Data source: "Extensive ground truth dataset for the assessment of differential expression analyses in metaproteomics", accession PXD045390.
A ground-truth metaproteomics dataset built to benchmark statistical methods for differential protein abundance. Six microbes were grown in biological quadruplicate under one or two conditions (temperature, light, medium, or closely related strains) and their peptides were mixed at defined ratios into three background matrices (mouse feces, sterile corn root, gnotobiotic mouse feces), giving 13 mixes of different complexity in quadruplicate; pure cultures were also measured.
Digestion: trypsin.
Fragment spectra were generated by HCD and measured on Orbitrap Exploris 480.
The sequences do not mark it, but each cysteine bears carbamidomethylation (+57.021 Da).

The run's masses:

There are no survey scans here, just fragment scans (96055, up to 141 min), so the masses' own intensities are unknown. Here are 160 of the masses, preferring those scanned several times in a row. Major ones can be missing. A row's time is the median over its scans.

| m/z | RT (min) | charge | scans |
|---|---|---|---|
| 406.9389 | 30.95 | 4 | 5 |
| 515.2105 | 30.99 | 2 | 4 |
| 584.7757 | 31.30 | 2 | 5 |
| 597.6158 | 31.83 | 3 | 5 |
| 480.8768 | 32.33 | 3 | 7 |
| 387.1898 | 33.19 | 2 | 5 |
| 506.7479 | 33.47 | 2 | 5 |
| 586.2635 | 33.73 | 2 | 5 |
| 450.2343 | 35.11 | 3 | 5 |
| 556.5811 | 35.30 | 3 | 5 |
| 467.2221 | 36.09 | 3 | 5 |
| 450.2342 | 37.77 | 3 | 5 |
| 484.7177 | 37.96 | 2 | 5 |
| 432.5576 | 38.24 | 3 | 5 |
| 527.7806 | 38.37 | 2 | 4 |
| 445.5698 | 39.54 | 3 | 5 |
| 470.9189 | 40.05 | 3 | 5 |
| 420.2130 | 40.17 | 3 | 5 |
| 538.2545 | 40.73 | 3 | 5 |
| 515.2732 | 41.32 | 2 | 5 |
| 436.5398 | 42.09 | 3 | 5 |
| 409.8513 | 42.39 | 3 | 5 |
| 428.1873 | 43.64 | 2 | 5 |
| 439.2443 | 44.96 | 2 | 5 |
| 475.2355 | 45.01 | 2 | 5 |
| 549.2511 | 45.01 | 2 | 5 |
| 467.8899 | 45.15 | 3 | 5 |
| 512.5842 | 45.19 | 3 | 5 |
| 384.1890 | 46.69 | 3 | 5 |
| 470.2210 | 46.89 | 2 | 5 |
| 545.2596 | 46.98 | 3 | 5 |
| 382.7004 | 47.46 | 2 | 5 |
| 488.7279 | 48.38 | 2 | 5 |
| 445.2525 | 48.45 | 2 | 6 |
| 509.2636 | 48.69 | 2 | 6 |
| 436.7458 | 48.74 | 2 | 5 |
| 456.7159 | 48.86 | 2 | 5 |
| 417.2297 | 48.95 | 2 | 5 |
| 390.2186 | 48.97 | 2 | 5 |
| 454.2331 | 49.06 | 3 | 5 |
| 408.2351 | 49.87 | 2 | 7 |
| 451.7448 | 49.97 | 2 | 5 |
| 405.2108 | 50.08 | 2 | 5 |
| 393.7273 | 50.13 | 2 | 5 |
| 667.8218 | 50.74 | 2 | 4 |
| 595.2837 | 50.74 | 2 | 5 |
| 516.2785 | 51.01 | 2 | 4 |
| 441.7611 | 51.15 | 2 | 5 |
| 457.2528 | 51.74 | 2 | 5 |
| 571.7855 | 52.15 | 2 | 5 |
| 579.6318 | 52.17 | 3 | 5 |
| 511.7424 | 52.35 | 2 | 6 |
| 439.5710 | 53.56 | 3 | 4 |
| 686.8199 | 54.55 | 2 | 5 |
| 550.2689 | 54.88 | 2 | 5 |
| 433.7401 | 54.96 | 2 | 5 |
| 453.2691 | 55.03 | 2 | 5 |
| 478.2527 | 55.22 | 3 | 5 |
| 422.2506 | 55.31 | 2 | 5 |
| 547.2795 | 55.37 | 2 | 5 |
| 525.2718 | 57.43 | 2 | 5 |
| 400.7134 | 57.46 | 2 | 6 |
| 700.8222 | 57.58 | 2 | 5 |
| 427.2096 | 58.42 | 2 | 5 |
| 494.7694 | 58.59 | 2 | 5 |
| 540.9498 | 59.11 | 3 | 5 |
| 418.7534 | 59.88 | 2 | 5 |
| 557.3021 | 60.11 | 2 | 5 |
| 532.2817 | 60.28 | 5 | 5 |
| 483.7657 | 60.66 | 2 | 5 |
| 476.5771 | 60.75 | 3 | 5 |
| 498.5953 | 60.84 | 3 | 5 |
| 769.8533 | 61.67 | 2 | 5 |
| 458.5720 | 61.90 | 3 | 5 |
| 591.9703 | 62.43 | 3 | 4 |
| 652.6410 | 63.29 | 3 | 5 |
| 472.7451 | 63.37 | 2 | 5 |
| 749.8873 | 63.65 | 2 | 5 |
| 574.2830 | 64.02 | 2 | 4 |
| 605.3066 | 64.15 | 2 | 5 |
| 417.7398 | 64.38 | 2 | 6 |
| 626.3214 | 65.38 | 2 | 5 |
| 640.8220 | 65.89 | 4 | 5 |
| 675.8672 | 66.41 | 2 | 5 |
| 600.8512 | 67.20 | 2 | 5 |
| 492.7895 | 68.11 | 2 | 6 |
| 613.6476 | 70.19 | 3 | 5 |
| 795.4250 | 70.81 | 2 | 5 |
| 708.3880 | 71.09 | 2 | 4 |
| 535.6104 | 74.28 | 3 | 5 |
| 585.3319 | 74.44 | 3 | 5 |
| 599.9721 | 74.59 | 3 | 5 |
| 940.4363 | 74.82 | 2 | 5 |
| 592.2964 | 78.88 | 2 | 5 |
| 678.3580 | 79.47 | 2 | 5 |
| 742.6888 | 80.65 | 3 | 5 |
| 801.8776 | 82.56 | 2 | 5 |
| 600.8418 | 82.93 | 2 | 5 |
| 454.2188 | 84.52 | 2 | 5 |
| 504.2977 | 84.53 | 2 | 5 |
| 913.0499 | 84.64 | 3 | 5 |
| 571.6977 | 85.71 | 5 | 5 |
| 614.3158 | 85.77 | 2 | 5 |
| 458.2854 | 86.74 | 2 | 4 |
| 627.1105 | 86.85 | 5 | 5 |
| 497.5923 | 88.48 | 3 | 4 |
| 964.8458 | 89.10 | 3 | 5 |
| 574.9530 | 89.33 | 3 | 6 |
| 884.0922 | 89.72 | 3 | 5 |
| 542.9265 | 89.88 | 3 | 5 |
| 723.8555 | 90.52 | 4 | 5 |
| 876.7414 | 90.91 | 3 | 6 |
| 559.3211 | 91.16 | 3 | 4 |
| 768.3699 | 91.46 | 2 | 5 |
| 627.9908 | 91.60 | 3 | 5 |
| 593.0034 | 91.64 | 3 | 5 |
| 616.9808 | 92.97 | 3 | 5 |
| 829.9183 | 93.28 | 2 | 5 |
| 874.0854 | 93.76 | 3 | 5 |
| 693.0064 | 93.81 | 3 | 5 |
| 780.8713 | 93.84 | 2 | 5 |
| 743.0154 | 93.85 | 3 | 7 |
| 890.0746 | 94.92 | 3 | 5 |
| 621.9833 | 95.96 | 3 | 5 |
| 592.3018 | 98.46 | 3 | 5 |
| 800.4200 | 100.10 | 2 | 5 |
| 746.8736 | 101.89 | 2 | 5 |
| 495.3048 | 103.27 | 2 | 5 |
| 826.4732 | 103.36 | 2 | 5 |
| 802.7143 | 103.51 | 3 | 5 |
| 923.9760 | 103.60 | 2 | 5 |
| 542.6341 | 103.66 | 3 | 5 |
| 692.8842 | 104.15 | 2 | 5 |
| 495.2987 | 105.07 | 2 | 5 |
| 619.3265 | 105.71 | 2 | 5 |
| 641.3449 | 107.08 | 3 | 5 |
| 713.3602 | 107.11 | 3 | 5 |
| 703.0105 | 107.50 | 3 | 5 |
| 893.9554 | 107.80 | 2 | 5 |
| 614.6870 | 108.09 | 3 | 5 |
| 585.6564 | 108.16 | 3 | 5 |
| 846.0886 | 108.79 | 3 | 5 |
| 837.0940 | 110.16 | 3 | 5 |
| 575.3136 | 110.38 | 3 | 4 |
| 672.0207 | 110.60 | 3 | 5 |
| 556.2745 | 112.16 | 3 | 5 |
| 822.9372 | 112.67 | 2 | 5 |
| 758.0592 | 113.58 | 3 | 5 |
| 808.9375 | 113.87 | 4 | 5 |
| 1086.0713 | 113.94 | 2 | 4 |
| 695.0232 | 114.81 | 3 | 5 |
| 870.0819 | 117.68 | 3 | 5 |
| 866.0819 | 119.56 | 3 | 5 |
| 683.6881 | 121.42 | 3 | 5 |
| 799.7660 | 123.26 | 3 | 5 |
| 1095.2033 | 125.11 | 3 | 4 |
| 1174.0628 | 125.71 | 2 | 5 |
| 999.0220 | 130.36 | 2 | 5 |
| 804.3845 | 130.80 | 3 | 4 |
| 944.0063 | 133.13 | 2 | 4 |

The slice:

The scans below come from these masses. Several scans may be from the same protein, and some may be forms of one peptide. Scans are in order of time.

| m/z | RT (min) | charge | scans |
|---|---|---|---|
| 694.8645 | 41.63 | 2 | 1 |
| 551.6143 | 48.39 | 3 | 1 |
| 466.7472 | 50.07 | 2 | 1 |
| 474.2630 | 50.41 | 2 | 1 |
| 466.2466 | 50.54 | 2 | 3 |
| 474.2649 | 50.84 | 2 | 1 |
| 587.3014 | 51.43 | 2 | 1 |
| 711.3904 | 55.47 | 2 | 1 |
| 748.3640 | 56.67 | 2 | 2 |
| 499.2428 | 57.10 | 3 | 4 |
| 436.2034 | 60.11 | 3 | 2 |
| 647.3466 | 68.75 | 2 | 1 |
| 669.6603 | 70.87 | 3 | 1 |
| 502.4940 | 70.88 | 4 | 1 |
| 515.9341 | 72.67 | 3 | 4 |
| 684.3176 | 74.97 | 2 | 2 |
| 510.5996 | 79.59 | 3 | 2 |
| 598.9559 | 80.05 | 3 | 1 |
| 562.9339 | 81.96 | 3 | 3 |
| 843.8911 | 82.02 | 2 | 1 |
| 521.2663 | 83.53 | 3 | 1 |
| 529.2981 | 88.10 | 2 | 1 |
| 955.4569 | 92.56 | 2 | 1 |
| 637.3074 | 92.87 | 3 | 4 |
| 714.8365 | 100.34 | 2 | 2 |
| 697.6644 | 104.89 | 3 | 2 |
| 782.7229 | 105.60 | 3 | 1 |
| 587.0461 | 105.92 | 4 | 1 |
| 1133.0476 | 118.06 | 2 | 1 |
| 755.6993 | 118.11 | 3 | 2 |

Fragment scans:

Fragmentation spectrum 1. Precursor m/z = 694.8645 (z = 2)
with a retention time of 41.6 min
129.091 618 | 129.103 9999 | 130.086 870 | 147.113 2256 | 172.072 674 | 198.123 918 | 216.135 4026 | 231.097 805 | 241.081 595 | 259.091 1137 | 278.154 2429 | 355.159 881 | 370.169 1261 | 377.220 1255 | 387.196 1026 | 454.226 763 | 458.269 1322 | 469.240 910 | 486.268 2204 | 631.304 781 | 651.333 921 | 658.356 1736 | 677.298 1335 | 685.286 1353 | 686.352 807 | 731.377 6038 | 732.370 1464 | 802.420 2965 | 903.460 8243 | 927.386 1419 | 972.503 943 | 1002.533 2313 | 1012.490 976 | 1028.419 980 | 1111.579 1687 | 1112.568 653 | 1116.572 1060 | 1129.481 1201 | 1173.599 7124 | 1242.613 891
Labelled peaks: 147.113 -> y1 +K | 278.154 -> y2 +M | 377.220 -> y3 +V | 731.377 -> y6 +PQE | 802.420 -> y7 +A | 903.460 -> y8 +T | 1002.533 -> y9 +V | 1116.572 -> y10 +N | 1173.599 -> y11 +G | 216.135 -> b2 +SK | 387.196 -> b4 +GN | 486.268 -> b5 +V | 658.356 -> b7 +TA | 1111.579 -> b11 | 1242.613 -> b12 +M | 129.103 -> y1-H2O | 130.086 -> y1-NH3 | 198.123 -> b2-H2O | 370.169 -> b4-NH3 | 469.240 -> b5-NH3 | 686.352 -> precursor-NH3++ | 172.072 -> int. GN | 355.159 -> int. PQE
Suggested sequence: SKGNVTAPQEVMK
Match probability: 99%
Alternatives: -
Protein: Isoleucine--tRNA ligase (ileS, Q1MKW8, Rhizobium johnstonii)

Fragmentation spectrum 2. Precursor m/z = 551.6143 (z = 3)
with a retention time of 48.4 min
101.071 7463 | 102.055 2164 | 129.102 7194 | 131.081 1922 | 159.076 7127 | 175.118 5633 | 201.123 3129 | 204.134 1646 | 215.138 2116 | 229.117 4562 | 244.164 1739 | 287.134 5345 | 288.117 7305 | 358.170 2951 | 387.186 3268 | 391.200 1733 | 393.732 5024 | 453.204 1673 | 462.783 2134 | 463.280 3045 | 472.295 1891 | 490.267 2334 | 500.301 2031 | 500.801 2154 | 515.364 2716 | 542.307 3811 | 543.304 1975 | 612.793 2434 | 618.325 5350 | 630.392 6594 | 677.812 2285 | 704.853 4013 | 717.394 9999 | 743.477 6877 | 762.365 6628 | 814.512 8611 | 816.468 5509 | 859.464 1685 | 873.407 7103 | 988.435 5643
Labelled peaks: 175.118 -> y1 +R | 393.732 -> y7++ | 612.793 -> y10++ +YCD | 704.853 -> y12++ +AL | 762.365 -> y13++ +D
Suggested sequence: KDALYCDAPSSLRR as its M+1 isotope
Match probability: 90%
Alternatives: -
Protein: Isoleucine--tRNA ligase (ileS, Q1MKW8, Rhizobium johnstonii)

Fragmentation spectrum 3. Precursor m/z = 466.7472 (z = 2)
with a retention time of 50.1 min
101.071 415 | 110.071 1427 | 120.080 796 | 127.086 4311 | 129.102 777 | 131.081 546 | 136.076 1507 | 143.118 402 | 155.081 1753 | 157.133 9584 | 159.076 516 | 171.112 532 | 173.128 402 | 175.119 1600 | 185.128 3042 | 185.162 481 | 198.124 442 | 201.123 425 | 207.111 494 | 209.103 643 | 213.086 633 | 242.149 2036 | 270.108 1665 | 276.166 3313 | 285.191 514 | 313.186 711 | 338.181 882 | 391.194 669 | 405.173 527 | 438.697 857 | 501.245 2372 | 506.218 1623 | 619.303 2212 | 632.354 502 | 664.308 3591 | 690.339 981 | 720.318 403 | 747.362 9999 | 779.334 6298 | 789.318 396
Labelled peaks: 175.119 -> y1 +R | 276.166 -> y2 +T | 391.194 -> y3 +D | 506.218 -> y4 +D | 619.303 -> y5 +I | 690.339 -> y6 +A | 747.362 -> y7 +G | 185.128 -> b2 +AL | 242.149 -> b3 +G | 313.186 -> b4 +A | 157.133 -> a2 | 285.191 -> a4 | 143.118 -> int. LG-CO | 171.112 -> int. LG
Suggested sequence: ALGAIDDTR as its M+1 isotope
Match probability: 99%
Alternatives: -
Protein: Isoleucine--tRNA ligase (ileS, Q1MKW8, Rhizobium johnstonii)

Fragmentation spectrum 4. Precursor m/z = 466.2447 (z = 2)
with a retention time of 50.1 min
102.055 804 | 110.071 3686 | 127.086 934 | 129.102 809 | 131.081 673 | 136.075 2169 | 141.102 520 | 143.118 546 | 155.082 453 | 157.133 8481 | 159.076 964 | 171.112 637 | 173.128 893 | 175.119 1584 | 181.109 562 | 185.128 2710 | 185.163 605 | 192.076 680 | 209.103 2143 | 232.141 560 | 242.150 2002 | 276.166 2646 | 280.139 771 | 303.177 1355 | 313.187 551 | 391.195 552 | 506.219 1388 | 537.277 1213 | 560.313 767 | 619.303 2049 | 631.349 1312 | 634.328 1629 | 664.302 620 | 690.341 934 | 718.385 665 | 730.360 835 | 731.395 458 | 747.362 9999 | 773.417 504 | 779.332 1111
Labelled peaks: 175.119 -> y1 +R | 276.166 -> y2 +T | 391.195 -> y3 +D | 506.219 -> y4 +D | 619.303 -> y5 +I | 690.341 -> y6 +A | 747.362 -> y7 +G | 185.128 -> b2 +AL | 242.150 -> b3 +G | 313.187 -> b4 +A | 157.133 -> a2 | 143.118 -> int. LG-CO | 171.112 -> int. LG
Suggested sequence: ALGAIDDTR
Match probability: 99%
Alternatives: -
Protein: Isoleucine--tRNA ligase (ileS, Q1MKW8, Rhizobium johnstonii)
Another precursor seems to contribute: AHASTEGLAHHLPAYAGR [z=4] - 209.103 -> b2 | 232.141 -> y2 | 280.139 -> b3 | 303.177 -> y3 | 537.277 -> y5 | 634.328 -> y6

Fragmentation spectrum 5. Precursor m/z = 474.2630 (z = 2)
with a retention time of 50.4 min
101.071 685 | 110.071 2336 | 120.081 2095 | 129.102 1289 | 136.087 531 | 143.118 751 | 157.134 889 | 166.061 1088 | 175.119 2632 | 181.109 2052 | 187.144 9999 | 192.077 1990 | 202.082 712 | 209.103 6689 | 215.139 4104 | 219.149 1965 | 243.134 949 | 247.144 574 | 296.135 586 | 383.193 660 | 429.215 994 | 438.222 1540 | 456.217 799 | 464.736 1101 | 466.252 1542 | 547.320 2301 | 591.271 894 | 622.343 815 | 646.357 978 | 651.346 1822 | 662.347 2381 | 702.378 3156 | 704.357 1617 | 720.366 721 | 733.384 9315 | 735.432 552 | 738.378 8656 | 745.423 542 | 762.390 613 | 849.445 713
Labelled peaks: 175.119 -> y1 +R | 547.320 -> y5 | 662.347 -> y6 +D | 733.384 -> y7 +A | 215.139 -> b2 +TL | 383.193 -> b4-H2O | 187.144 -> a2
Suggested sequence: TLADGTTLR
Match probability: 99%
Alternatives: -
Protein: Isoleucine--tRNA ligase (ileS, Q1MKW8, Rhizobium johnstonii)

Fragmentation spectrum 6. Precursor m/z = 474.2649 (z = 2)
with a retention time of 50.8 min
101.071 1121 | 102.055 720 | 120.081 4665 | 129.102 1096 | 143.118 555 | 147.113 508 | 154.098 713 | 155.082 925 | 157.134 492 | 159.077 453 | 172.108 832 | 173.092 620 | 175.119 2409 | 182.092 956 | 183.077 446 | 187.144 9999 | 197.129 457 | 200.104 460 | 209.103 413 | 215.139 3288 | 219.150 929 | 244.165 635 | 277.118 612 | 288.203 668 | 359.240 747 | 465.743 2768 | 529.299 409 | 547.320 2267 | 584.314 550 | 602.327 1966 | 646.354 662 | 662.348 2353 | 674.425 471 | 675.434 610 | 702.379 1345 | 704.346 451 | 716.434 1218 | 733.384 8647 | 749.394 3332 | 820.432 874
The same precursor as scan 5 and at about the same time. Shared peaks include scan 5's b2, y1, y5, y6 and y7.
Labelled peaks: 175.119 -> y1 +R | 288.203 -> y2 +L | 547.320 -> y5 +GTT | 662.348 -> y6 +D | 733.384 -> y7 +A | 215.139 -> b2 +TL | 197.129 -> b2-H2O | 187.144 -> a2 | 159.077 -> int. GT
Suggested sequence: TLADGTTLR
Match probability: 90%
Alternatives: -
Protein: Isoleucine--tRNA ligase (ileS, Q1MKW8, Rhizobium johnstonii)

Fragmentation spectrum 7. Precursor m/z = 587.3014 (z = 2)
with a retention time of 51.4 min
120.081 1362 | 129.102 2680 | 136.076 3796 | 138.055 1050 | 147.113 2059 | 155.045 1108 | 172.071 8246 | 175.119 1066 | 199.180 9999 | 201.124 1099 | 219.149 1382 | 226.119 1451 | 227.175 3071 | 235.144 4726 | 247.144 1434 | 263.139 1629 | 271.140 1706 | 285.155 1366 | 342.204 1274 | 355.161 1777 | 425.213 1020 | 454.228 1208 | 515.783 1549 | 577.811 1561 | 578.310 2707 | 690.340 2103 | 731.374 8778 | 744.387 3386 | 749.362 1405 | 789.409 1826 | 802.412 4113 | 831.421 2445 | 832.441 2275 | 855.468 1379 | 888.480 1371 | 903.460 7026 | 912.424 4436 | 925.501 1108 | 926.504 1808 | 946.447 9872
Against scan 1, this peptide measures about 215.13 Da lighter. Shared peaks include scan 1's y1, y6, y7 and y8. Shifted by that mass: that scan's b4 to 172.071 (b2 here), b5 to 271.140 (b3 here).
Labelled peaks: 147.113 -> y1 +K | 731.374 -> y6 | 802.412 -> y7 +A | 903.460 -> y8 +T | 172.071 -> b2 +GN | 271.140 -> b3 +V | 129.102 -> y1-H2O | 155.045 -> b2-NH3 | 355.161 -> b4-NH3 | 425.213 -> b5-H2O | 454.228 -> int. PQEV
Suggested sequence: GNVTAPQEVMK
Match probability: 99%
Alternatives: -
Protein: Isoleucine--tRNA ligase (ileS, Q1MKW8, Rhizobium johnstonii)
Another precursor seems to contribute: LIDSPANSEVK [z=2] - 227.175 -> b2 | 342.204 -> b3 | 744.387 -> y7 | 831.421 -> y8 | 946.447 -> y9

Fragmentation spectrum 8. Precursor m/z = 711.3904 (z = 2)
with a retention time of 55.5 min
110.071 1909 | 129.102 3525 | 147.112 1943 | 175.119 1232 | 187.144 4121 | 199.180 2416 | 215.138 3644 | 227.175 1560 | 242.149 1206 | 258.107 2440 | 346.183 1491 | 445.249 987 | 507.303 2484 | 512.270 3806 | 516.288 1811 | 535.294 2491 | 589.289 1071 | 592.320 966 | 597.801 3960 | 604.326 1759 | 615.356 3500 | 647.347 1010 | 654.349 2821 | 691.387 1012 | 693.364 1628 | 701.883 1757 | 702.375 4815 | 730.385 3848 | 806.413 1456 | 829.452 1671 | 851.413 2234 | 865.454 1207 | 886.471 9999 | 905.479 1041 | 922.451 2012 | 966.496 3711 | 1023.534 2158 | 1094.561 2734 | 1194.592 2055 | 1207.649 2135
Labelled peaks: 147.112 -> y1 +K | 865.454 -> y7 | 966.496 -> y8 +T | 1094.561 -> y9 +Q | 1207.649 -> y10 +I | 604.326 -> y10++ | 215.138 -> b2 +TI | 129.102 -> y1-H2O | 654.349 -> b6-NH3 | 187.144 -> a2 | 702.375 -> precursor-H2O++
Suggested sequence: TIIQTNVDAYRK
Match probability: 90%
Alternatives: -
Protein: Isoleucine--tRNA ligase (ileS, Q1MKW8, Rhizobium johnstonii)
Another precursor seems to contribute: ILGNHGVDVAVNGR [z=2] - 175.119 -> y1 | 227.175 -> b2 | 346.183 -> y3 | 445.249 -> y4 | 516.288 -> y5 | 592.320 -> b6 | 615.356 -> y6 | 691.387 -> b7 | 730.385 -> y7 | 806.413 -> b8 | 829.452 -> y8 | 886.471 -> y9 | 905.479 -> b9 | 1023.534 -> y10 | 1194.592 -> y12

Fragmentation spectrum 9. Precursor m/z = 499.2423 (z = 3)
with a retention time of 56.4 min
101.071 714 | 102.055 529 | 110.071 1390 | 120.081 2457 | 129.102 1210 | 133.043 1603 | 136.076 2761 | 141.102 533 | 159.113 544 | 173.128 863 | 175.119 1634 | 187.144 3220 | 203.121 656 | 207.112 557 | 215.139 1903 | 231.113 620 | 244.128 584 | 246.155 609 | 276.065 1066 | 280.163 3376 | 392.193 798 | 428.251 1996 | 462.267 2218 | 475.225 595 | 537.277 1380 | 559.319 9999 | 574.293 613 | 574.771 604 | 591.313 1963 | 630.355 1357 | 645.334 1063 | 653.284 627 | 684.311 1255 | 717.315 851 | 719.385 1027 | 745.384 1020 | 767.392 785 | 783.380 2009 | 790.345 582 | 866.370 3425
Labelled peaks: 175.119 -> y1 +R | 462.267 -> y4 +SSL | 559.319 -> y5 +P | 280.163 -> y5++ | 630.355 -> y6 +A | 745.384 -> y7 +D | 684.311 -> y12++ | 244.128 -> b2 +KD | 428.251 -> b4 +AL | 591.313 -> b5 +Y | 866.370 -> b7 +CD | 574.293 -> b5-NH3 | 276.065 -> int. CD | 133.043 -> Imm-C(cam) | 136.076 -> Imm-Y
Suggested sequence: KDALYCDAPSSLR
Match probability: 99%
Alternatives: -
Protein: Isoleucine--tRNA ligase (ileS, Q1MKW8, Rhizobium johnstonii)

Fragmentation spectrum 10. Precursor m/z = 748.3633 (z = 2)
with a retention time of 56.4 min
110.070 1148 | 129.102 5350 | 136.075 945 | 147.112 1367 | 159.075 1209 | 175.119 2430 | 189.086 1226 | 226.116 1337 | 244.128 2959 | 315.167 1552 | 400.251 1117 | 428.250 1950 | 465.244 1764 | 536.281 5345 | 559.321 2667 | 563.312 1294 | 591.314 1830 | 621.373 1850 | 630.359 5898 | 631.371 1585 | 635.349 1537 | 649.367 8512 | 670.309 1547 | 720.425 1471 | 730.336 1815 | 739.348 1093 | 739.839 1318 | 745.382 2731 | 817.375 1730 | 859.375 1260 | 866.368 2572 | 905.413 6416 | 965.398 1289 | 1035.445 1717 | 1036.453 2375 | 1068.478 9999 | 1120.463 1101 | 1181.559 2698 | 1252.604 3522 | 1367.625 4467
The same neutral mass as scan 9, at another charge and at about the same time. Recurring here: that scan's b2, b4, b5, b7, y1, y5, y6 and y7.
Labelled peaks: 175.119 -> y1 +R | 559.321 -> y5 | 630.359 -> y6 +A | 745.382 -> y7 +D | 905.413 -> y8 +C | 1068.478 -> y9 +Y | 1181.559 -> y10 +L | 1252.604 -> y11 +A | 1367.625 -> y12 +D | 244.128 -> b2 +KD | 315.167 -> b3 +A | 428.250 -> b4 +L | 591.314 -> b5 +Y | 866.368 -> b7 +CD | 226.116 -> b2-H2O | 136.075 -> Imm-Y
Suggested sequence: KDALYCDAPSSLR
Match probability: 99%
Alternatives: -
Protein: Isoleucine--tRNA ligase (ileS, Q1MKW8, Rhizobium johnstonii)

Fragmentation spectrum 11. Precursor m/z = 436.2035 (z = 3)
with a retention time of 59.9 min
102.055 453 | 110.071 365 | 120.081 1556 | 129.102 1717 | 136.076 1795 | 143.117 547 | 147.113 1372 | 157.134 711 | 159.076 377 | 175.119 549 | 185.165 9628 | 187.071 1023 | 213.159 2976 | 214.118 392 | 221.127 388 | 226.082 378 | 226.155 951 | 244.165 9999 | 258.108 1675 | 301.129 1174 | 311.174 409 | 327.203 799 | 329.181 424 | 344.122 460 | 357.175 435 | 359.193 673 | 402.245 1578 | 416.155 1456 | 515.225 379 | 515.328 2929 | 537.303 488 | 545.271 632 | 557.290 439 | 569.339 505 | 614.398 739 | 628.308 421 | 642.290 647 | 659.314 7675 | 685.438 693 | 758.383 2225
Labelled peaks: 147.113 -> y1 +K | 537.303 -> y4 +DFK | 129.102 -> y1-H2O | 226.082 -> b2-H2O | 102.055 -> a1 | 120.081 -> Imm-F | 136.076 -> Imm-Y
Suggested sequence: ENYDTFDFKK
Match probability: 60%
Alternatives: -
Protein: Isoleucine--tRNA ligase (ileS, Q1MKW8, Rhizobium johnstonii), if the peptide is right
Another precursor seems to contribute: LVNWDPK [z=2] - 213.159 -> b2 | 244.165 -> y2 | 327.203 -> b3 | 359.193 -> y3 | 545.271 -> y4 | 628.308 -> b5 | 659.314 -> y5 | 758.383 -> y6

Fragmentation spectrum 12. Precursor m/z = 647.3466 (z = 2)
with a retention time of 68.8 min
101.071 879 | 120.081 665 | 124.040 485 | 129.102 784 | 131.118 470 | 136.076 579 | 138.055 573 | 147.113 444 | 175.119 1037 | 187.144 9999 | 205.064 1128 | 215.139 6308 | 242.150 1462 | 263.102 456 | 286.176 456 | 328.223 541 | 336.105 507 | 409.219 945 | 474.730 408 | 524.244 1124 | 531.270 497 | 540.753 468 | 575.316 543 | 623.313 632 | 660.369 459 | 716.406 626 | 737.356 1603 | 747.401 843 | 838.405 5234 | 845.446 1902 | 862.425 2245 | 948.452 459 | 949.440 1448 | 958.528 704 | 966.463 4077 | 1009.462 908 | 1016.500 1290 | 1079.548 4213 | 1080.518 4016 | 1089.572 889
Compared with scan 8, this peptide measures about 128.09 Da lighter. Recurring here: scan 8's b2. Moved by the same mass: scan 8's y7 to 737.356 (y6 here), y8 to 838.405 (y7 here), y9 to 966.463 (y8 here), y10 to 1079.548 (y9 here).
Labelled peaks: 175.119 -> y1 +R | 409.219 -> y3 +AY | 524.244 -> y4 +D | 623.313 -> y5 +V | 737.356 -> y6 +N | 838.405 -> y7 +T | 966.463 -> y8 +Q | 1079.548 -> y9 +I | 215.139 -> b2 +TI | 328.223 -> b3 +I | 948.452 -> y8-H2O | 949.440 -> y8-NH3 | 474.730 -> y8-H2O++ | 531.270 -> y9-H2O++ | 187.144 -> a2 | 242.150 -> int. IQ | 101.071 -> Imm-Q | 136.076 -> Imm-Y
Suggested sequence: TIIQTNVDAYR
Match probability: 99%
Alternatives: -
Protein: Isoleucine--tRNA ligase (ileS, Q1MKW8, Rhizobium johnstonii)

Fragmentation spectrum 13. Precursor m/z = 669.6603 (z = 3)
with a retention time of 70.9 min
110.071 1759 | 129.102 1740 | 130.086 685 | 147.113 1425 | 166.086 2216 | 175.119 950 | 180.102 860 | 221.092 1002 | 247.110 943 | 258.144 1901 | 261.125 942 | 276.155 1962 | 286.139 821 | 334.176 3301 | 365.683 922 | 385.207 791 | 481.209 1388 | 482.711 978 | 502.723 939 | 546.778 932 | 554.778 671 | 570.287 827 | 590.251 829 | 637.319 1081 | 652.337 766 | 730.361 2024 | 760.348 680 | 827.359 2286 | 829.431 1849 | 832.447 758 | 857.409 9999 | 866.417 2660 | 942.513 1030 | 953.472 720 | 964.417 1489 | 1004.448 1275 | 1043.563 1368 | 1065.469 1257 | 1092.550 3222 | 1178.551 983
Labelled peaks: 147.113 -> y1 +K | 276.155 -> y2 +E | 827.359 -> y7 | 964.417 -> y8 +H | 482.711 -> y8++ | 1065.469 -> y9 +T | 1178.551 -> y10 +L | 730.361 -> b7 | 365.683 -> b7++ | 829.431 -> b8 +V | 942.513 -> b9 +L | 1043.563 -> b10 +T | 866.417 -> b16++ | 129.102 -> y1-H2O | 130.086 -> y1-NH3 | 258.144 -> y2-H2O | 857.409 -> b16-H2O++ | 261.125 -> int. PY | 110.071 -> Imm-H
Suggested sequence: GRAPYNAVLTHGFTMDEK
Match probability: 90%
Alternatives: -
Protein: Isoleucine--tRNA ligase (ileS, Q1MKW8, Rhizobium johnstonii)

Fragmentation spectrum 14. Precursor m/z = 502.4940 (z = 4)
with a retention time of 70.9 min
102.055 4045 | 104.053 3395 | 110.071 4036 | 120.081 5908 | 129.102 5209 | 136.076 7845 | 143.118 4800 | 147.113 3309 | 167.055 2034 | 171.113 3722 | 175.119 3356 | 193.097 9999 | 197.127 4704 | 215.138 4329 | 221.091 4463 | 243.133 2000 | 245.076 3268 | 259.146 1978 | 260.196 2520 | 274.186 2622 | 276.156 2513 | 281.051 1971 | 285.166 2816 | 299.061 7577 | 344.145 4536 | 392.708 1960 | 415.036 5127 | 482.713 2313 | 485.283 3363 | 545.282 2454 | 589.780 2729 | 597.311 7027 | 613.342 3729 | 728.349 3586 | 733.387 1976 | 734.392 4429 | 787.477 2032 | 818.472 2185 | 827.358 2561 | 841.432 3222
The same neutral mass as scan 13, at another charge and at about the same time. The peaks in common include that scan's y1, y2, y7 and y8++.
Labelled peaks: 147.113 -> y1 +K | 276.156 -> y2 +E | 827.358 -> y7 | 482.713 -> y8++ +H | 589.780 -> y10++ +LT | 285.166 -> b3 +GRA | 545.282 -> b5 +PY | 129.102 -> y1-H2O | 102.055 -> Imm-E | 104.053 -> Imm-M | 110.071 -> Imm-H | 120.081 -> Imm-F | 136.076 -> Imm-Y
Suggested sequence: GRAPYNAVLTHGFTMDEK
Match probability: 90%
Alternatives: -
Protein: Isoleucine--tRNA ligase (ileS, Q1MKW8, Rhizobium johnstonii)

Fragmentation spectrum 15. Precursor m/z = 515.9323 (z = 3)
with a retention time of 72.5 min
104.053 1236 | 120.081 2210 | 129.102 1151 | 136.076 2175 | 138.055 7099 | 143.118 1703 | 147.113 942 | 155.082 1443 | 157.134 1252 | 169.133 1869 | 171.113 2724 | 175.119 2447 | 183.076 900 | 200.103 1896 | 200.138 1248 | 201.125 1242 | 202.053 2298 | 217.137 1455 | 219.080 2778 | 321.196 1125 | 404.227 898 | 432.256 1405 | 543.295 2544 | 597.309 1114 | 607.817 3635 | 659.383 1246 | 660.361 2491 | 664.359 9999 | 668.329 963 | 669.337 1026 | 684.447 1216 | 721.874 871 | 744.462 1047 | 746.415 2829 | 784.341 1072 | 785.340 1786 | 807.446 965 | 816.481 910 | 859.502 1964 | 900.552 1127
Labelled peaks: 175.119 -> y1 +R | 543.295 -> y9++ | 607.817 -> y10++ +E | 664.359 -> y11++ +I | 219.080 -> b2 +AM[Oxidation] | 155.082 -> b2-CH4SO | 104.053 -> Imm-M
Suggested sequence: AM[Oxidation]IEGRPDWVLSR
Match probability: 90%
Alternatives: -
Protein: Isoleucine--tRNA ligase (ileS, Q1MKW8, Rhizobium johnstonii)
Another precursor seems to contribute: VALSNLVASR [z=2] - 171.113 -> b2 | 432.256 -> y4 | 659.383 -> y6 | 746.415 -> y7 | 859.502 -> y8

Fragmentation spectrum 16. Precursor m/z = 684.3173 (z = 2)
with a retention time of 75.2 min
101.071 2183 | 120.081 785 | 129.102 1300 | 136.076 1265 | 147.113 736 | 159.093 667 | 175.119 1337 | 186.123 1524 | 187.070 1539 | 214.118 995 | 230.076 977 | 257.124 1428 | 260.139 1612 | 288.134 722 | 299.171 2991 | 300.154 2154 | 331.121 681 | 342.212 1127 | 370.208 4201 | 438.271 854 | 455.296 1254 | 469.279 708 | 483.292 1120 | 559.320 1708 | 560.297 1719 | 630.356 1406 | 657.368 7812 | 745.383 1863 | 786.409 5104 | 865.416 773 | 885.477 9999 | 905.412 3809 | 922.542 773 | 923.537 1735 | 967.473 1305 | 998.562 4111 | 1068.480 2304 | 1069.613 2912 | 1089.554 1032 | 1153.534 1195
Compared with scan 9, this peptide measures about 128.09 Da lighter. Recurring here: that scan's y1, y5, y6 and y7.
Labelled peaks: 175.119 -> y1 +R | 559.320 -> y5 | 630.356 -> y6 +A | 745.383 -> y7 +D | 905.412 -> y8 +C | 1068.480 -> y9 +Y | 187.070 -> b2 +DA | 300.154 -> b3 +L | 136.076 -> Imm-Y
Suggested sequence: DALYCDAPSSLR
Match probability: 99%
Alternatives: -
Protein: Isoleucine--tRNA ligase (ileS, Q1MKW8, Rhizobium johnstonii)
Another precursor seems to contribute: IGQAIVEPGSALGR [z=2] - 299.171 -> b3 | 370.208 -> b4 | 483.292 -> b5 | 657.368 -> y7 | 786.409 -> y8 | 885.477 -> y9 | 998.562 -> y10

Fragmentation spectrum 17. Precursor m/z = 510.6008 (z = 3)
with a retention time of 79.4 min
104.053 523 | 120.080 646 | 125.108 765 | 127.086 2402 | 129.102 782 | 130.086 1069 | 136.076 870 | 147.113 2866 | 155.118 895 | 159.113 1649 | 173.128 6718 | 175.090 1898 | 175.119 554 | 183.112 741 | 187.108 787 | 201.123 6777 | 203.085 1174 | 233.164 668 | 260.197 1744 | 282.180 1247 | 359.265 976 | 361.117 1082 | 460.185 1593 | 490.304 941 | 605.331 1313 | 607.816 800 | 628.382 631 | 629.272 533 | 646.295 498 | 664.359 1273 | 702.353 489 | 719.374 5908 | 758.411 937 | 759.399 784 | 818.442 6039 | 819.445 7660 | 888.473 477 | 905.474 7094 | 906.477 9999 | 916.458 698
Relative to scan 15, the neutral mass is about 15.99 Da lighter. Shared peaks include that scan's y1, y10++ and y11++. Moved by the same mass: scan 15's b2 to 203.085.
Labelled peaks: 175.119 -> y1 +R | 607.816 -> y10++ | 664.359 -> y11++ +I | 203.085 -> b2 +AM | 175.090 -> a2 | 104.053 -> Imm-M
Suggested sequence: AMIEGRPDWVLSR
Match probability: 90%
Alternatives: -
Protein: Isoleucine--tRNA ligase (ileS, Q1MKW8, Rhizobium johnstonii)
Another precursor seems to contribute: LSVNDMVIK [z=2] - 147.113 -> y1 | 201.123 -> b2 | 260.197 -> y2 | 359.265 -> y3 | 490.304 -> y4 | 605.331 -> y5 | 719.374 -> y6 | 818.442 -> y7 | 905.474 -> y8

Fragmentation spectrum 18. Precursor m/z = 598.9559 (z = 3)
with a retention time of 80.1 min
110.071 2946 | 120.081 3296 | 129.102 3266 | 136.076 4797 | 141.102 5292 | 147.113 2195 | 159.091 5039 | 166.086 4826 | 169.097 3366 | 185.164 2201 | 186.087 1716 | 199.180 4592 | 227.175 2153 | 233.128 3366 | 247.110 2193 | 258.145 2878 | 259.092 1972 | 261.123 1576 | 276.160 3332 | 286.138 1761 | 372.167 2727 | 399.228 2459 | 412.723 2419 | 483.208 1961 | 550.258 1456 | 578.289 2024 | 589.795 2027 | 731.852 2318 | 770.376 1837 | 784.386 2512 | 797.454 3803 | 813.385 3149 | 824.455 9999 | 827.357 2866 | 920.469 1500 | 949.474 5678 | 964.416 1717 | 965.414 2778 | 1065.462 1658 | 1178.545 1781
Labelled peaks: 147.113 -> y1 +K | 827.357 -> y7 | 964.416 -> y8 +H | 1065.462 -> y9 +T | 1178.545 -> y10 +L | 731.852 -> y13++ +NAV | 813.385 -> y14++ +Y | 169.097 -> b2 +AP | 129.102 -> y1-H2O | 258.145 -> y2-H2O | 141.102 -> a2 | 110.071 -> Imm-H | 120.081 -> Imm-F | 136.076 -> Imm-Y | 965.414 -> y8 isotope
Suggested sequence: APYNAVLTHGFTMDEK as its M+1 isotope
Match probability: 90%
Alternatives: -

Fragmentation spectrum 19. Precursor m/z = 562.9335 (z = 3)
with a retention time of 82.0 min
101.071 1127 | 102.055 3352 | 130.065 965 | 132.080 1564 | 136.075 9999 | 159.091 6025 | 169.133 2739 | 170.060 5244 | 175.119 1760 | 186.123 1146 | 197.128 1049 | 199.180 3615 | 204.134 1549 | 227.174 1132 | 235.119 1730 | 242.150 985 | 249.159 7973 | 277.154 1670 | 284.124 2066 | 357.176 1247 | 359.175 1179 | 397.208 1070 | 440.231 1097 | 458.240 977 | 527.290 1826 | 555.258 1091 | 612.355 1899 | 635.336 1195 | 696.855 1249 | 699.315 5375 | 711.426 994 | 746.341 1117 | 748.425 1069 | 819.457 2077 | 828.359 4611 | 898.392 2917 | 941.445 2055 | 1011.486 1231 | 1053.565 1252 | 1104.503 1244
Labelled peaks: 175.119 -> y1 +R | 440.231 -> y3 +QH | 555.258 -> y4 +D | 699.315 -> y6 +GS | 828.359 -> y7 +E | 941.445 -> y8 +L | 1104.503 -> y9 +Y | 746.341 -> b6 | 284.124 -> int. PAD | 397.208 -> int. PADL | 101.071 -> Imm-Q | 102.055 -> Imm-E | 136.075 -> Imm-Y | 159.091 -> Imm-W
Suggested sequence: WPADLYLEGSDQHR
Match probability: 99%
Alternatives: -
Protein: Isoleucine--tRNA ligase (ileS, Q1MKW8, Rhizobium johnstonii)
Another precursor seems to contribute: IMNVIGEPVDEAGPLVTAHKR [z=4] - 359.175 -> b3 | 458.240 -> b4 | 612.355 -> y5 | 711.426 -> y6

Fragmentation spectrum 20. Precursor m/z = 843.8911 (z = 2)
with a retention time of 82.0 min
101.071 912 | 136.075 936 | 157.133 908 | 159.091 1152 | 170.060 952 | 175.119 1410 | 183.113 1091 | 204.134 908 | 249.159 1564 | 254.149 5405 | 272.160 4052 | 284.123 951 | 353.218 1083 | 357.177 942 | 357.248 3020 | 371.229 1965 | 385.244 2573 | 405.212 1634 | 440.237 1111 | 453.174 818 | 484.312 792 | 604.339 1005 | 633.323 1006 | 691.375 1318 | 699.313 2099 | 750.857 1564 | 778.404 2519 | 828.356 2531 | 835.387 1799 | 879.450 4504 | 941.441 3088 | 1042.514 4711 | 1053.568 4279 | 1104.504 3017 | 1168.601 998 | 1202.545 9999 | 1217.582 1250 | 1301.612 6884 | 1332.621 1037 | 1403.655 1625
The same neutral mass as scan 19, in a different charge state and at about the same time. Recurring here: scan 19's y1, y3, y6, y7, y8 and y9.
Labelled peaks: 175.119 -> y1 +R | 440.237 -> y3 +QH | 699.313 -> y6 +GSD | 828.356 -> y7 +E | 941.441 -> y8 +L | 1104.504 -> y9 +Y | 1217.582 -> y10 +L | 1332.621 -> y11 +D | 1403.655 -> y12 +A | 750.857 -> y13++ +P | 835.387 -> precursor-NH3++ | 284.123 -> int. PAD | 101.071 -> Imm-Q | 136.075 -> Imm-Y | 159.091 -> Imm-W
Suggested sequence: WPADLYLEGSDQHR
Match probability: 90%
Alternatives: -
Protein: Isoleucine--tRNA ligase (ileS, Q1MKW8, Rhizobium johnstonii)
Another precursor seems to contribute: LSAIVCYTSSGTTGLR [z=2] - 272.160 -> b3 | 385.244 -> b4 | 484.312 -> b5 | 604.339 -> y6 | 691.375 -> y7 | 778.404 -> y8 | 879.450 -> y9 | 1042.514 -> y10 | 1202.545 -> y11 | 1301.612 -> y12

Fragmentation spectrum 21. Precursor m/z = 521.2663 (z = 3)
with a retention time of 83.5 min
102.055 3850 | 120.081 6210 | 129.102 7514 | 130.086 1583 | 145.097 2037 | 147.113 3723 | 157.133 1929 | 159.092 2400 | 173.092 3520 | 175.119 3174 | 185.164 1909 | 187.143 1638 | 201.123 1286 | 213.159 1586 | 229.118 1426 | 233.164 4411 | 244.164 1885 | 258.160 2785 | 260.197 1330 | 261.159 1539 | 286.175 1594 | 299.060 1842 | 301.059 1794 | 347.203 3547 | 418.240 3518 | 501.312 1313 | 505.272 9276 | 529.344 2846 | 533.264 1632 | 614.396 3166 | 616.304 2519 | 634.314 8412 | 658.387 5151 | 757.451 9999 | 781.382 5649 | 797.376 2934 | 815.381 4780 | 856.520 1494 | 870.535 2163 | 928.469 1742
Labelled peaks: 175.119 -> y1 +R | 347.203 -> y3 +AT | 418.240 -> y4 +A | 505.272 -> y5 +S | 634.314 -> y6 +E | 815.381 -> b7 | 928.469 -> b8 +L | 616.304 -> y6-H2O | 797.376 -> b7-H2O | 102.055 -> Imm-E | 120.081 -> Imm-F | 159.092 -> Imm-W
Suggested sequence: GWFHSSLLESAATR
Match probability: 90%
Alternatives: -
Protein: Isoleucine--tRNA ligase (ileS, Q1MKW8, Rhizobium johnstonii)
Another precursor seems to contribute: TAIVEGLALR [z=2] - 173.092 -> b2 | 286.175 -> b3 | 529.344 -> y5 | 658.387 -> y6 | 757.451 -> y7 | 870.535 -> y8

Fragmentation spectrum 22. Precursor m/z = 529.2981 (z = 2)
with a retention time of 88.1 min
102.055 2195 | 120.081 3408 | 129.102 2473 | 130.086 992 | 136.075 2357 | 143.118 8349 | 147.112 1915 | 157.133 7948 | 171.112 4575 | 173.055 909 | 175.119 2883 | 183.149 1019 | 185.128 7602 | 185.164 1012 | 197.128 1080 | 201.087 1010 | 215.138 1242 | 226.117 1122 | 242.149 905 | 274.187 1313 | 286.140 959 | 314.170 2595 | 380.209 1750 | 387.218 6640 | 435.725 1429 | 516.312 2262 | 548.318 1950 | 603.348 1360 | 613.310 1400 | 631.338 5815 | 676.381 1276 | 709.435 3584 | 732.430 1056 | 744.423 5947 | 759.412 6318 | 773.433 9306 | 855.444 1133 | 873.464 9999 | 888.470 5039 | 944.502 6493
Labelled peaks: 175.119 -> y1 +R | 274.187 -> y2 +V | 516.312 -> y4 +EL | 631.338 -> y5 +D | 744.423 -> y6 +L | 873.464 -> y7 +E | 944.502 -> y8 +A | 185.128 -> b2 +LA | 314.170 -> b3 +E | 157.133 -> a2 | 201.087 -> int. AE | 102.055 -> Imm-E
Suggested sequence: LAELDELVR
Match probability: 99%
Alternatives: -
Protein: Isoleucine--tRNA ligase (ileS, Q1MKW8, Rhizobium johnstonii)

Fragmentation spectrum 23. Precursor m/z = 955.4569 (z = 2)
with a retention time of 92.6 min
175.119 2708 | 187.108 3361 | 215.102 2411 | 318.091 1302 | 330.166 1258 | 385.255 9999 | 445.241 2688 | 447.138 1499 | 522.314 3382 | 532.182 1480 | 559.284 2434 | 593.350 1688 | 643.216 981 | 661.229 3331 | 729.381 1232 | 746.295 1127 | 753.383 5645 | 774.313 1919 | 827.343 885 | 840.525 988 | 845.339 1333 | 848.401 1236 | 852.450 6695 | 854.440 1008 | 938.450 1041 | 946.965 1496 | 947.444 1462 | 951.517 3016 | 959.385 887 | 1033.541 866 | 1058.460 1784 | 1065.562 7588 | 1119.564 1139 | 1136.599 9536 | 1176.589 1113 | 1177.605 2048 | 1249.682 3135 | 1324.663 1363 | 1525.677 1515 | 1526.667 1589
Labelled peaks: 175.119 -> y1 +R | 385.255 -> y3 +PL | 522.314 -> y4 +H | 593.350 -> y5 +A | 753.383 -> y6 +C | 852.450 -> y7 +V | 951.517 -> y8 +V | 1065.562 -> y9 +N | 1136.599 -> y10 +A | 1249.682 -> y11 +L | 848.401 -> y15++ | 215.102 -> b2 +DV | 532.182 -> b5 +SDD | 661.229 -> b6 +E | 774.313 -> b7 +L | 959.385 -> b9 +AN | 1058.460 -> b10 +V | 1119.564 -> y10-NH3 | 643.216 -> b6-H2O | 827.343 -> b8-H2O | 187.108 -> a2 | 318.091 -> int. SDD | 447.138 -> int. SDDE
Suggested sequence: DVSDDELANVVCAHPLR
Match probability: 99%
Alternatives: -
Protein: Isoleucine--tRNA ligase (ileS, Q1MKW8, Rhizobium johnstonii)

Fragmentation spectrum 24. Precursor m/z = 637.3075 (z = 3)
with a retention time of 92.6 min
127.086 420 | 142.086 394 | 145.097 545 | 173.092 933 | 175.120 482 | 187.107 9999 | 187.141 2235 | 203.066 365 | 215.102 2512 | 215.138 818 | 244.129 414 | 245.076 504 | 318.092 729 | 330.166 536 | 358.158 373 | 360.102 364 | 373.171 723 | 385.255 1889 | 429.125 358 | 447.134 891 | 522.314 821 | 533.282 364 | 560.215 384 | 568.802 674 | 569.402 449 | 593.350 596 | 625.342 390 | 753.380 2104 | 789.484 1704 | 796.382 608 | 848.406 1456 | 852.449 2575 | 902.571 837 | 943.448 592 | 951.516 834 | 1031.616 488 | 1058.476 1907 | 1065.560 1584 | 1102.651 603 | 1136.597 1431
The same neutral mass as scan 23, in a different charge state and at about the same time. Recurring here: that scan's y4, y5, y6, y7, y8, y9, y10 and y15++.
Labelled peaks: 175.120 -> y1 +R | 385.255 -> y3 +PL | 522.314 -> y4 +H | 593.350 -> y5 +A | 753.380 -> y6 +C | 852.449 -> y7 +V | 951.516 -> y8 +V | 1065.560 -> y9 +N | 533.282 -> y9++ | 1136.597 -> y10 +A | 568.802 -> y10++ | 625.342 -> y11++ +L | 848.406 -> y15++ | 215.102 -> b2 +DV | 796.382 -> y14-NH3++ | 187.107 -> a2 | 203.066 -> int. SD | 245.076 -> int. DE | 318.092 -> int. SDD | 358.158 -> int. DEL | 360.102 -> int. DDE | 447.134 -> int. SDDE
Suggested sequence: DVSDDELANVVCAHPLR
Match probability: 99%
Alternatives: -
Protein: Isoleucine--tRNA ligase (ileS, Q1MKW8, Rhizobium johnstonii)
Another precursor seems to contribute: TAAEIGYPVLIK [z=2] - 173.092 -> b2 | 244.129 -> b3 | 373.171 -> b4 | 569.402 -> y5 | 789.484 -> y7 | 902.571 -> y8 | 1031.616 -> y9 | 1102.651 -> y10

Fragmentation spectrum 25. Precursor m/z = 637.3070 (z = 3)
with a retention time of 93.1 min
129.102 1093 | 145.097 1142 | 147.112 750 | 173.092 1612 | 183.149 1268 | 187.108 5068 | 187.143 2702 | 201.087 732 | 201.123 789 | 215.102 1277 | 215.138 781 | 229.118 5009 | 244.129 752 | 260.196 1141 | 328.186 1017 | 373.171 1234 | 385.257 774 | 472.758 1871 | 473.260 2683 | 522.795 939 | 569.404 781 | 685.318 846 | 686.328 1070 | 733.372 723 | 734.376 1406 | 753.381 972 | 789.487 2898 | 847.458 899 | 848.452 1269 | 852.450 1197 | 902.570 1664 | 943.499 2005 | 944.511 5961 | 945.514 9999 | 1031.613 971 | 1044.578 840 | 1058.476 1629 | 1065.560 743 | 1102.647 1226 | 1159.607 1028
Same neutral mass as scan 23, in a different charge state. Shared peaks include that scan's b2, y3, y6, y7 and y9.
Labelled peaks: 385.257 -> y3 +PLR | 753.381 -> y6 +CAH | 852.450 -> y7 +V | 1065.560 -> y9 +NV | 215.102 -> b2 +DV | 187.108 -> a2
Suggested sequence: DVSDDELANVVCAHPLR
Match probability: 90%
Alternatives: -
Protein: Isoleucine--tRNA ligase (ileS, Q1MKW8, Rhizobium johnstonii)
Another precursor seems to contribute: TAAEIGYPVLIK [z=2] - 147.112 -> y1 | 173.092 -> b2 | 244.129 -> b3 | 260.196 -> y2 | 373.171 -> b4 | 569.404 -> y5 | 789.487 -> y7 | 902.570 -> y8 | 1031.613 -> y9 | 1102.647 -> y10

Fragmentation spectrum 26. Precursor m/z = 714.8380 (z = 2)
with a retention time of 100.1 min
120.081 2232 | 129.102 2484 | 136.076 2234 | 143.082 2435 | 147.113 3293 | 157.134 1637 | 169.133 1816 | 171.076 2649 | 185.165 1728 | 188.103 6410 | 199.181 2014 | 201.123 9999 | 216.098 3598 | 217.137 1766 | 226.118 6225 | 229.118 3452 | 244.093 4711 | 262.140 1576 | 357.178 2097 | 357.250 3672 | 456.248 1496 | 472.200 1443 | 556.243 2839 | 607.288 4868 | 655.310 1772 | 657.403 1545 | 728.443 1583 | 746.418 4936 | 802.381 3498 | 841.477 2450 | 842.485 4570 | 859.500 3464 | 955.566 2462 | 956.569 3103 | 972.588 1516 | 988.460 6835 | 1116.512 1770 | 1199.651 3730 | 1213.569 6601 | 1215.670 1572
Labelled peaks: 147.113 -> y1 +K | 262.140 -> y2 +D | 556.243 -> y4 +YM | 655.310 -> y5 +V | 802.381 -> y6 +F | 988.460 -> y7 +W | 1116.512 -> y8 +Q | 1213.569 -> y9 +P | 607.288 -> y9++ | 216.098 -> b2 +NT | 129.102 -> y1-H2O | 188.103 -> a2 | 120.081 -> Imm-F | 136.076 -> Imm-Y
Suggested sequence: NTPQWFVYMDK
Match probability: 99%
Alternatives: -
Protein: Isoleucine--tRNA ligase (ileS, Q1MKW8, Rhizobium johnstonii)
Another precursor seems to contribute: IVNELIGTISNVR [z=2] - 456.248 -> b4 | 746.418 -> y7 | 859.500 -> y8 | 972.588 -> y9 | 1215.670 -> y11

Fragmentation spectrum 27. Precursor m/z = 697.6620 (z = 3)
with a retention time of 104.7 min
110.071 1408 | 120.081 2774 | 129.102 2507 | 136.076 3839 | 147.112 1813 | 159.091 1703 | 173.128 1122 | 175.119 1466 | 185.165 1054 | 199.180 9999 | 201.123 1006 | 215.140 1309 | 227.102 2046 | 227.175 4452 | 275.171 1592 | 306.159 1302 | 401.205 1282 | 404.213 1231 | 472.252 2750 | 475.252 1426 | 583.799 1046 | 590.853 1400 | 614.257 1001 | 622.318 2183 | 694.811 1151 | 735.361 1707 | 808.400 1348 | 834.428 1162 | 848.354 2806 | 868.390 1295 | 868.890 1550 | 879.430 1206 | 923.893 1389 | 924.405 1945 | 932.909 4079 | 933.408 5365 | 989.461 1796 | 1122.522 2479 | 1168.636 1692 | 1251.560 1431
Labelled peaks: 147.112 -> y1 +K | 275.171 -> y3 +GA | 404.213 -> y4 +E | 475.252 -> y5 +A | 622.318 -> y6 +F | 808.400 -> y7 +W | 879.430 -> y8 +A | 1122.522 -> y11 +GAD | 1251.560 -> y12 +E | 694.811 -> y13++ +H | 868.390 -> y16++ +AFE | 932.909 -> y17++ +E | 989.461 -> y18++ +L | 227.175 -> b2 +IL | 129.102 -> y1-H2O | 201.123 -> y2-NH3 | 923.893 -> y17-H2O++ | 924.405 -> y17-NH3++ | 199.180 -> a2 | 110.071 -> Imm-H | 120.081 -> Imm-F | 159.091 -> Imm-W | 868.890 -> y16++ isotope | 933.408 -> y17++ isotope
Suggested sequence: ILEAFEHEGADAWFAEGAK
Match probability: 99%
Alternatives: -
Protein: Isoleucine--tRNA ligase (ileS, Q1MKW8, Rhizobium johnstonii)

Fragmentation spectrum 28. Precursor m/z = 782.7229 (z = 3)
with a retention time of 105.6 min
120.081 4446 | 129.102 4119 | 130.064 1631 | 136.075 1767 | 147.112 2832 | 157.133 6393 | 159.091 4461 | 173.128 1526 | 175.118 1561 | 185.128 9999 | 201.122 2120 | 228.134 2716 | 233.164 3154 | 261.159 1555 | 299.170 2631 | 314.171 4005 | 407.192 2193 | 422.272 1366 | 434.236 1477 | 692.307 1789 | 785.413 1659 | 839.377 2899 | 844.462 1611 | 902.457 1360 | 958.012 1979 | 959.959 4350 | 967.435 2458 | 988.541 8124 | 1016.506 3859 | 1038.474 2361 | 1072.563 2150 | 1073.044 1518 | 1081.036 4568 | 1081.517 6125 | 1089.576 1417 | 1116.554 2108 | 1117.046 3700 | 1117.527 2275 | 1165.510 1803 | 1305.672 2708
Labelled peaks: 147.112 -> y1 +K | 422.272 -> y3 +FK | 785.413 -> y6 +TFD | 902.457 -> y14++ | 959.959 -> y15++ +D | 1016.506 -> y16++ +L | 1081.036 -> y17++ +E | 1116.554 -> y18++ +A | 185.128 -> b2 +LA | 314.171 -> b3 +E | 129.102 -> y1-H2O | 157.133 -> a2 | 120.081 -> Imm-F | 136.075 -> Imm-Y
Suggested sequence: LAELDELVRENYDTFDFKK as its M+1 isotope
Match probability: 90%
Alternatives: -
Protein: Isoleucine--tRNA ligase (ileS, Q1MKW8, Rhizobium johnstonii)

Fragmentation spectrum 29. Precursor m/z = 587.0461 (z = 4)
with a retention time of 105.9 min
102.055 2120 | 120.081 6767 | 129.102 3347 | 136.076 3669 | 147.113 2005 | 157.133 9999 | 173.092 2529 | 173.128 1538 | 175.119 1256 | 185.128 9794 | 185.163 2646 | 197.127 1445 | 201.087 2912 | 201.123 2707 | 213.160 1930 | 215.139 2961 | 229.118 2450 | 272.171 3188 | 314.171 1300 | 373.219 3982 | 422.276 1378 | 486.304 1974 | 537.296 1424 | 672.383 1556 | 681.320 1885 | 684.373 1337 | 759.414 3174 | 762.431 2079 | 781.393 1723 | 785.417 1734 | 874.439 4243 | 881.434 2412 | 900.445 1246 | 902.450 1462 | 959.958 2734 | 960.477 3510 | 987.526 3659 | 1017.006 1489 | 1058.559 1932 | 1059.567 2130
Labelled peaks: 147.113 -> y1 +K | 422.276 -> y3 +FK | 684.373 -> y5 +FD | 785.417 -> y6 +T | 900.445 -> y7 +D | 781.393 -> y12++ | 902.450 -> y14++ +EL | 959.958 -> y15++ +D | 185.128 -> b2 +LA | 314.171 -> b3 +E | 129.102 -> y1-H2O | 157.133 -> a2 | 173.092 -> int. AE-CO | 185.163 -> int. LV-CO | 201.087 -> int. AE | 201.123 -> int. LD-CO | 213.160 -> int. LV | 229.118 -> int. LD | 102.055 -> Imm-E | 120.081 -> Imm-F | 136.076 -> Imm-Y
Suggested sequence: LAELDELVRENYDTFDFKK
Match probability: 99%
Alternatives: -
Protein: Isoleucine--tRNA ligase (ileS, Q1MKW8, Rhizobium johnstonii)

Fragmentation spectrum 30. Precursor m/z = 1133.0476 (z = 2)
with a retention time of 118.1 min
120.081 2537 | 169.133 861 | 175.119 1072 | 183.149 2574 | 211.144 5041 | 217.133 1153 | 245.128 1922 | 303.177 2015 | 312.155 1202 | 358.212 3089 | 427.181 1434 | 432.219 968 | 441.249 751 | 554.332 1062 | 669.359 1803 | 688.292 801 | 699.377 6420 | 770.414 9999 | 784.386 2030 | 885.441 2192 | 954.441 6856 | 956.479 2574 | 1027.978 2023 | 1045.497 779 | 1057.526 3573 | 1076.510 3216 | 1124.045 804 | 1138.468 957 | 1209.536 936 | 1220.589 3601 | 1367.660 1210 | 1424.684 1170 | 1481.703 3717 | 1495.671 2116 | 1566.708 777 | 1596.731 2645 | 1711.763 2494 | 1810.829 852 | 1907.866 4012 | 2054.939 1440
Labelled peaks: 175.119 -> y1 +R | 303.177 -> y3 +GA | 432.219 -> y4 +E | 699.377 -> y7 +PGL | 770.414 -> y8 +A | 885.441 -> y9 +D | 956.479 -> y10 +A | 1057.526 -> y11 +T | 1220.589 -> y12 +Y | 1367.660 -> y13 +F | 1424.684 -> y14 +G | 1481.703 -> y15 +G | 1596.731 -> y16 +D | 1711.763 -> y17 +D | 1810.829 -> y18 +V | 1907.866 -> y19 +P | 954.441 -> y19++ | 2054.939 -> y20 +F | 1027.978 -> y20++ | 1076.510 -> y21++ +P | 211.144 -> b2 +IP | 358.212 -> b3 +F | 554.332 -> b5 +PV | 669.359 -> b6 +D | 784.386 -> b7 +D | 1045.497 -> b10 +GGF | 1495.671 -> b14 | 1566.708 -> b15 +A | 183.149 -> a2 | 1124.045 -> precursor-H2O++ | 217.133 -> int. PF-CO | 245.128 -> int. PF | 312.155 -> int. PVD | 427.181 -> int. PVDD | 441.249 -> int. PFPV | 120.081 -> Imm-F
Suggested sequence: IPFPVDDGGFYTADAPGLEGAR
Match probability: 99%
Alternatives: -
Protein: Isoleucine--tRNA ligase (ileS, Q1MKW8, Rhizobium johnstonii)

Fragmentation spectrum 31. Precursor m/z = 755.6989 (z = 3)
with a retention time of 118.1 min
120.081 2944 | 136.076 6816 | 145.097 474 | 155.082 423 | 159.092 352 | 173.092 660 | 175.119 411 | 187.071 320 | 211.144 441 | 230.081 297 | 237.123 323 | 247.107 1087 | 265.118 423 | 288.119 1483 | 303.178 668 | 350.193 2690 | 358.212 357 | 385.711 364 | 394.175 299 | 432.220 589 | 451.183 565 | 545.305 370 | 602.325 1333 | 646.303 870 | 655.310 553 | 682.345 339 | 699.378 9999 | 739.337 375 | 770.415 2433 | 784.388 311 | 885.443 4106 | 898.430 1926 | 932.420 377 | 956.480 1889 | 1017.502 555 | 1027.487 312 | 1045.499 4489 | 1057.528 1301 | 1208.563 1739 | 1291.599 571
Same neutral mass as scan 30, at another charge and at about the same time. The peaks in common include scan 30's y1, y3, y4, y7, y8, y9, y10 and y11.
Labelled peaks: 175.119 -> y1 +R | 303.178 -> y3 +GA | 432.220 -> y4 +E | 545.305 -> y5 +L | 602.325 -> y6 +G | 699.378 -> y7 +P | 350.193 -> y7++ | 770.415 -> y8 +A | 385.711 -> y8++ | 885.443 -> y9 +D | 956.480 -> y10 +A | 1057.528 -> y11 +T | 211.144 -> b2 +IP | 358.212 -> b3 +F | 784.388 -> b7 | 898.430 -> b9 +GG | 1045.499 -> b10 +F | 1208.563 -> b11 +Y | 682.345 -> y7-NH3 | 1027.487 -> b10-H2O | 1291.599 -> b12-H2O | 1017.502 -> a10 | 145.097 -> int. TA-CO | 155.082 -> int. PG | 173.092 -> int. TA | 187.071 -> int. AD | 237.123 -> int. YT-CO | 247.107 -> int. YT-H2O | 265.118 -> int. YT | 288.119 -> int. TAD | 451.183 -> int. YTAD | 120.081 -> Imm-F | 136.076 -> Imm-Y
Suggested sequence: IPFPVDDGGFYTADAPGLEGAR
Match probability: 99%
Alternatives: -
Protein: Isoleucine--tRNA ligase (ileS, Q1MKW8, Rhizobium johnstonii)

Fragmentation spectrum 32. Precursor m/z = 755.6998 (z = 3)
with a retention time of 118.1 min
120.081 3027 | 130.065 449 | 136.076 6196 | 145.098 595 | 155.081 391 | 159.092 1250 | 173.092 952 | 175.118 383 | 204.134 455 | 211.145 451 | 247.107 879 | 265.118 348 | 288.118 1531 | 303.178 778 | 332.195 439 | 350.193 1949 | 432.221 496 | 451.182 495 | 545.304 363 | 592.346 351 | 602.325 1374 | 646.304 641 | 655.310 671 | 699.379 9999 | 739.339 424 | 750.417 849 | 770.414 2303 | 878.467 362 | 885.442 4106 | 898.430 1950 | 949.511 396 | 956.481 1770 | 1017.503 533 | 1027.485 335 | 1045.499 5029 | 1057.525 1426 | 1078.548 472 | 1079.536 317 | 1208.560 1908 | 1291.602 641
The same precursor as scan 31 and at about the same time. Recurring here: that scan's y5, y6, y7, y7++, y8, y9, y10 and y11.
Labelled peaks: 175.118 -> y1 +R | 303.178 -> y3 +GA | 432.221 -> y4 +E | 545.304 -> y5 +L | 602.325 -> y6 +G | 699.379 -> y7 +P | 350.193 -> y7++ | 770.414 -> y8 +A | 885.442 -> y9 +D | 956.481 -> y10 +A | 1057.525 -> y11 +T | 211.145 -> b2 +IP | 898.430 -> b9 | 1045.499 -> b10 +F | 1208.560 -> b11 +Y | 1027.485 -> b10-H2O | 1291.602 -> b12-H2O | 1017.503 -> a10 | 145.098 -> int. TA-CO | 155.081 -> int. PG | 173.092 -> int. TA | 247.107 -> int. YT-H2O | 265.118 -> int. YT | 288.118 -> int. TAD | 451.182 -> int. YTAD | 120.081 -> Imm-F | 136.076 -> Imm-Y
Suggested sequence: IPFPVDDGGFYTADAPGLEGAR
Match probability: 99%
Alternatives: -
Protein: Isoleucine--tRNA ligase (ileS, Q1MKW8, Rhizobium johnstonii)

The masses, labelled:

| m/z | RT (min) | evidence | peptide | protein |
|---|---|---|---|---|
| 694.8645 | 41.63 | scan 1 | SKGNVTAPQEVMK | ileS |
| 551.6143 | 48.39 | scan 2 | KDALYCDAPSSLRR as its M+1 isotope | ileS |
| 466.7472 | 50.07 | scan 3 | ALGAIDDTR as its M+1 isotope | ileS |
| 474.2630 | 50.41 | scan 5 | TLADGTTLR | ileS |
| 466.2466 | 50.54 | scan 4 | ALGAIDDTR | ileS |
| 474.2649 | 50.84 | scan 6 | TLADGTTLR | ileS |
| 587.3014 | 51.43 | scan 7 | GNVTAPQEVMK | ileS |
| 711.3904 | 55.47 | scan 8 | TIIQTNVDAYRK | ileS |
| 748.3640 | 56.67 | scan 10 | KDALYCDAPSSLR | ileS |
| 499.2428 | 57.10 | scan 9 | KDALYCDAPSSLR | ileS |
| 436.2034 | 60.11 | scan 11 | ENYDTFDFKK (uncertain) | ileS, if the peptide is right |
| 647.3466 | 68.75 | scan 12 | TIIQTNVDAYR | ileS |
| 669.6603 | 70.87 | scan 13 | GRAPYNAVLTHGFTMDEK | ileS |
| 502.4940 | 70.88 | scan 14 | GRAPYNAVLTHGFTMDEK | ileS |
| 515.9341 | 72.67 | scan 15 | AM[Oxidation]IEGRPDWVLSR | ileS |
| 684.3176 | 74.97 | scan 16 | DALYCDAPSSLR | ileS |
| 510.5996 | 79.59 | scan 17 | AMIEGRPDWVLSR | ileS |
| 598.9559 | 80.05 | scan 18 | APYNAVLTHGFTMDEK as its M+1 isotope | - |
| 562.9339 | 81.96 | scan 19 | WPADLYLEGSDQHR | ileS |
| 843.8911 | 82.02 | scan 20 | WPADLYLEGSDQHR | ileS |
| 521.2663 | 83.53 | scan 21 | GWFHSSLLESAATR | ileS |
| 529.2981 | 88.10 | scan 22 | LAELDELVR | ileS |
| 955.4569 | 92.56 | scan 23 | DVSDDELANVVCAHPLR | ileS |
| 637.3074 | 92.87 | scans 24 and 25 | DVSDDELANVVCAHPLR | ileS |
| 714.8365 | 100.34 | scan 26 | NTPQWFVYMDK | ileS |
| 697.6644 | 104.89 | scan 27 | ILEAFEHEGADAWFAEGAK | ileS |
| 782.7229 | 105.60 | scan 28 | LAELDELVRENYDTFDFKK as its M+1 isotope | ileS |
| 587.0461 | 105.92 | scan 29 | LAELDELVRENYDTFDFKK | ileS |
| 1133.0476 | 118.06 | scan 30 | IPFPVDDGGFYTADAPGLEGAR | ileS |
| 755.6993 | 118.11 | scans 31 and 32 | IPFPVDDGGFYTADAPGLEGAR | ileS |

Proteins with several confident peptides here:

- Scans 1, 2, 3, 4, 5, 6, 7, 8, 9, 10, 12, 13, 14, 15, 16, 17, 19, 20, 21, 22, 23, 24, 25, 26, 27, 28, 29, 30, 31 and 32: 19 peptides of Isoleucine--tRNA ligase (ileS, Q1MKW8, Rhizobium johnstonii). These scans cover residues 323-339, 396-417, 466-485, 488-496, 508-520, 548-566, 608-653, 660-672, 697-708, 744-762 and 784-797 of its 982 residues. Scan 11 may belong here too.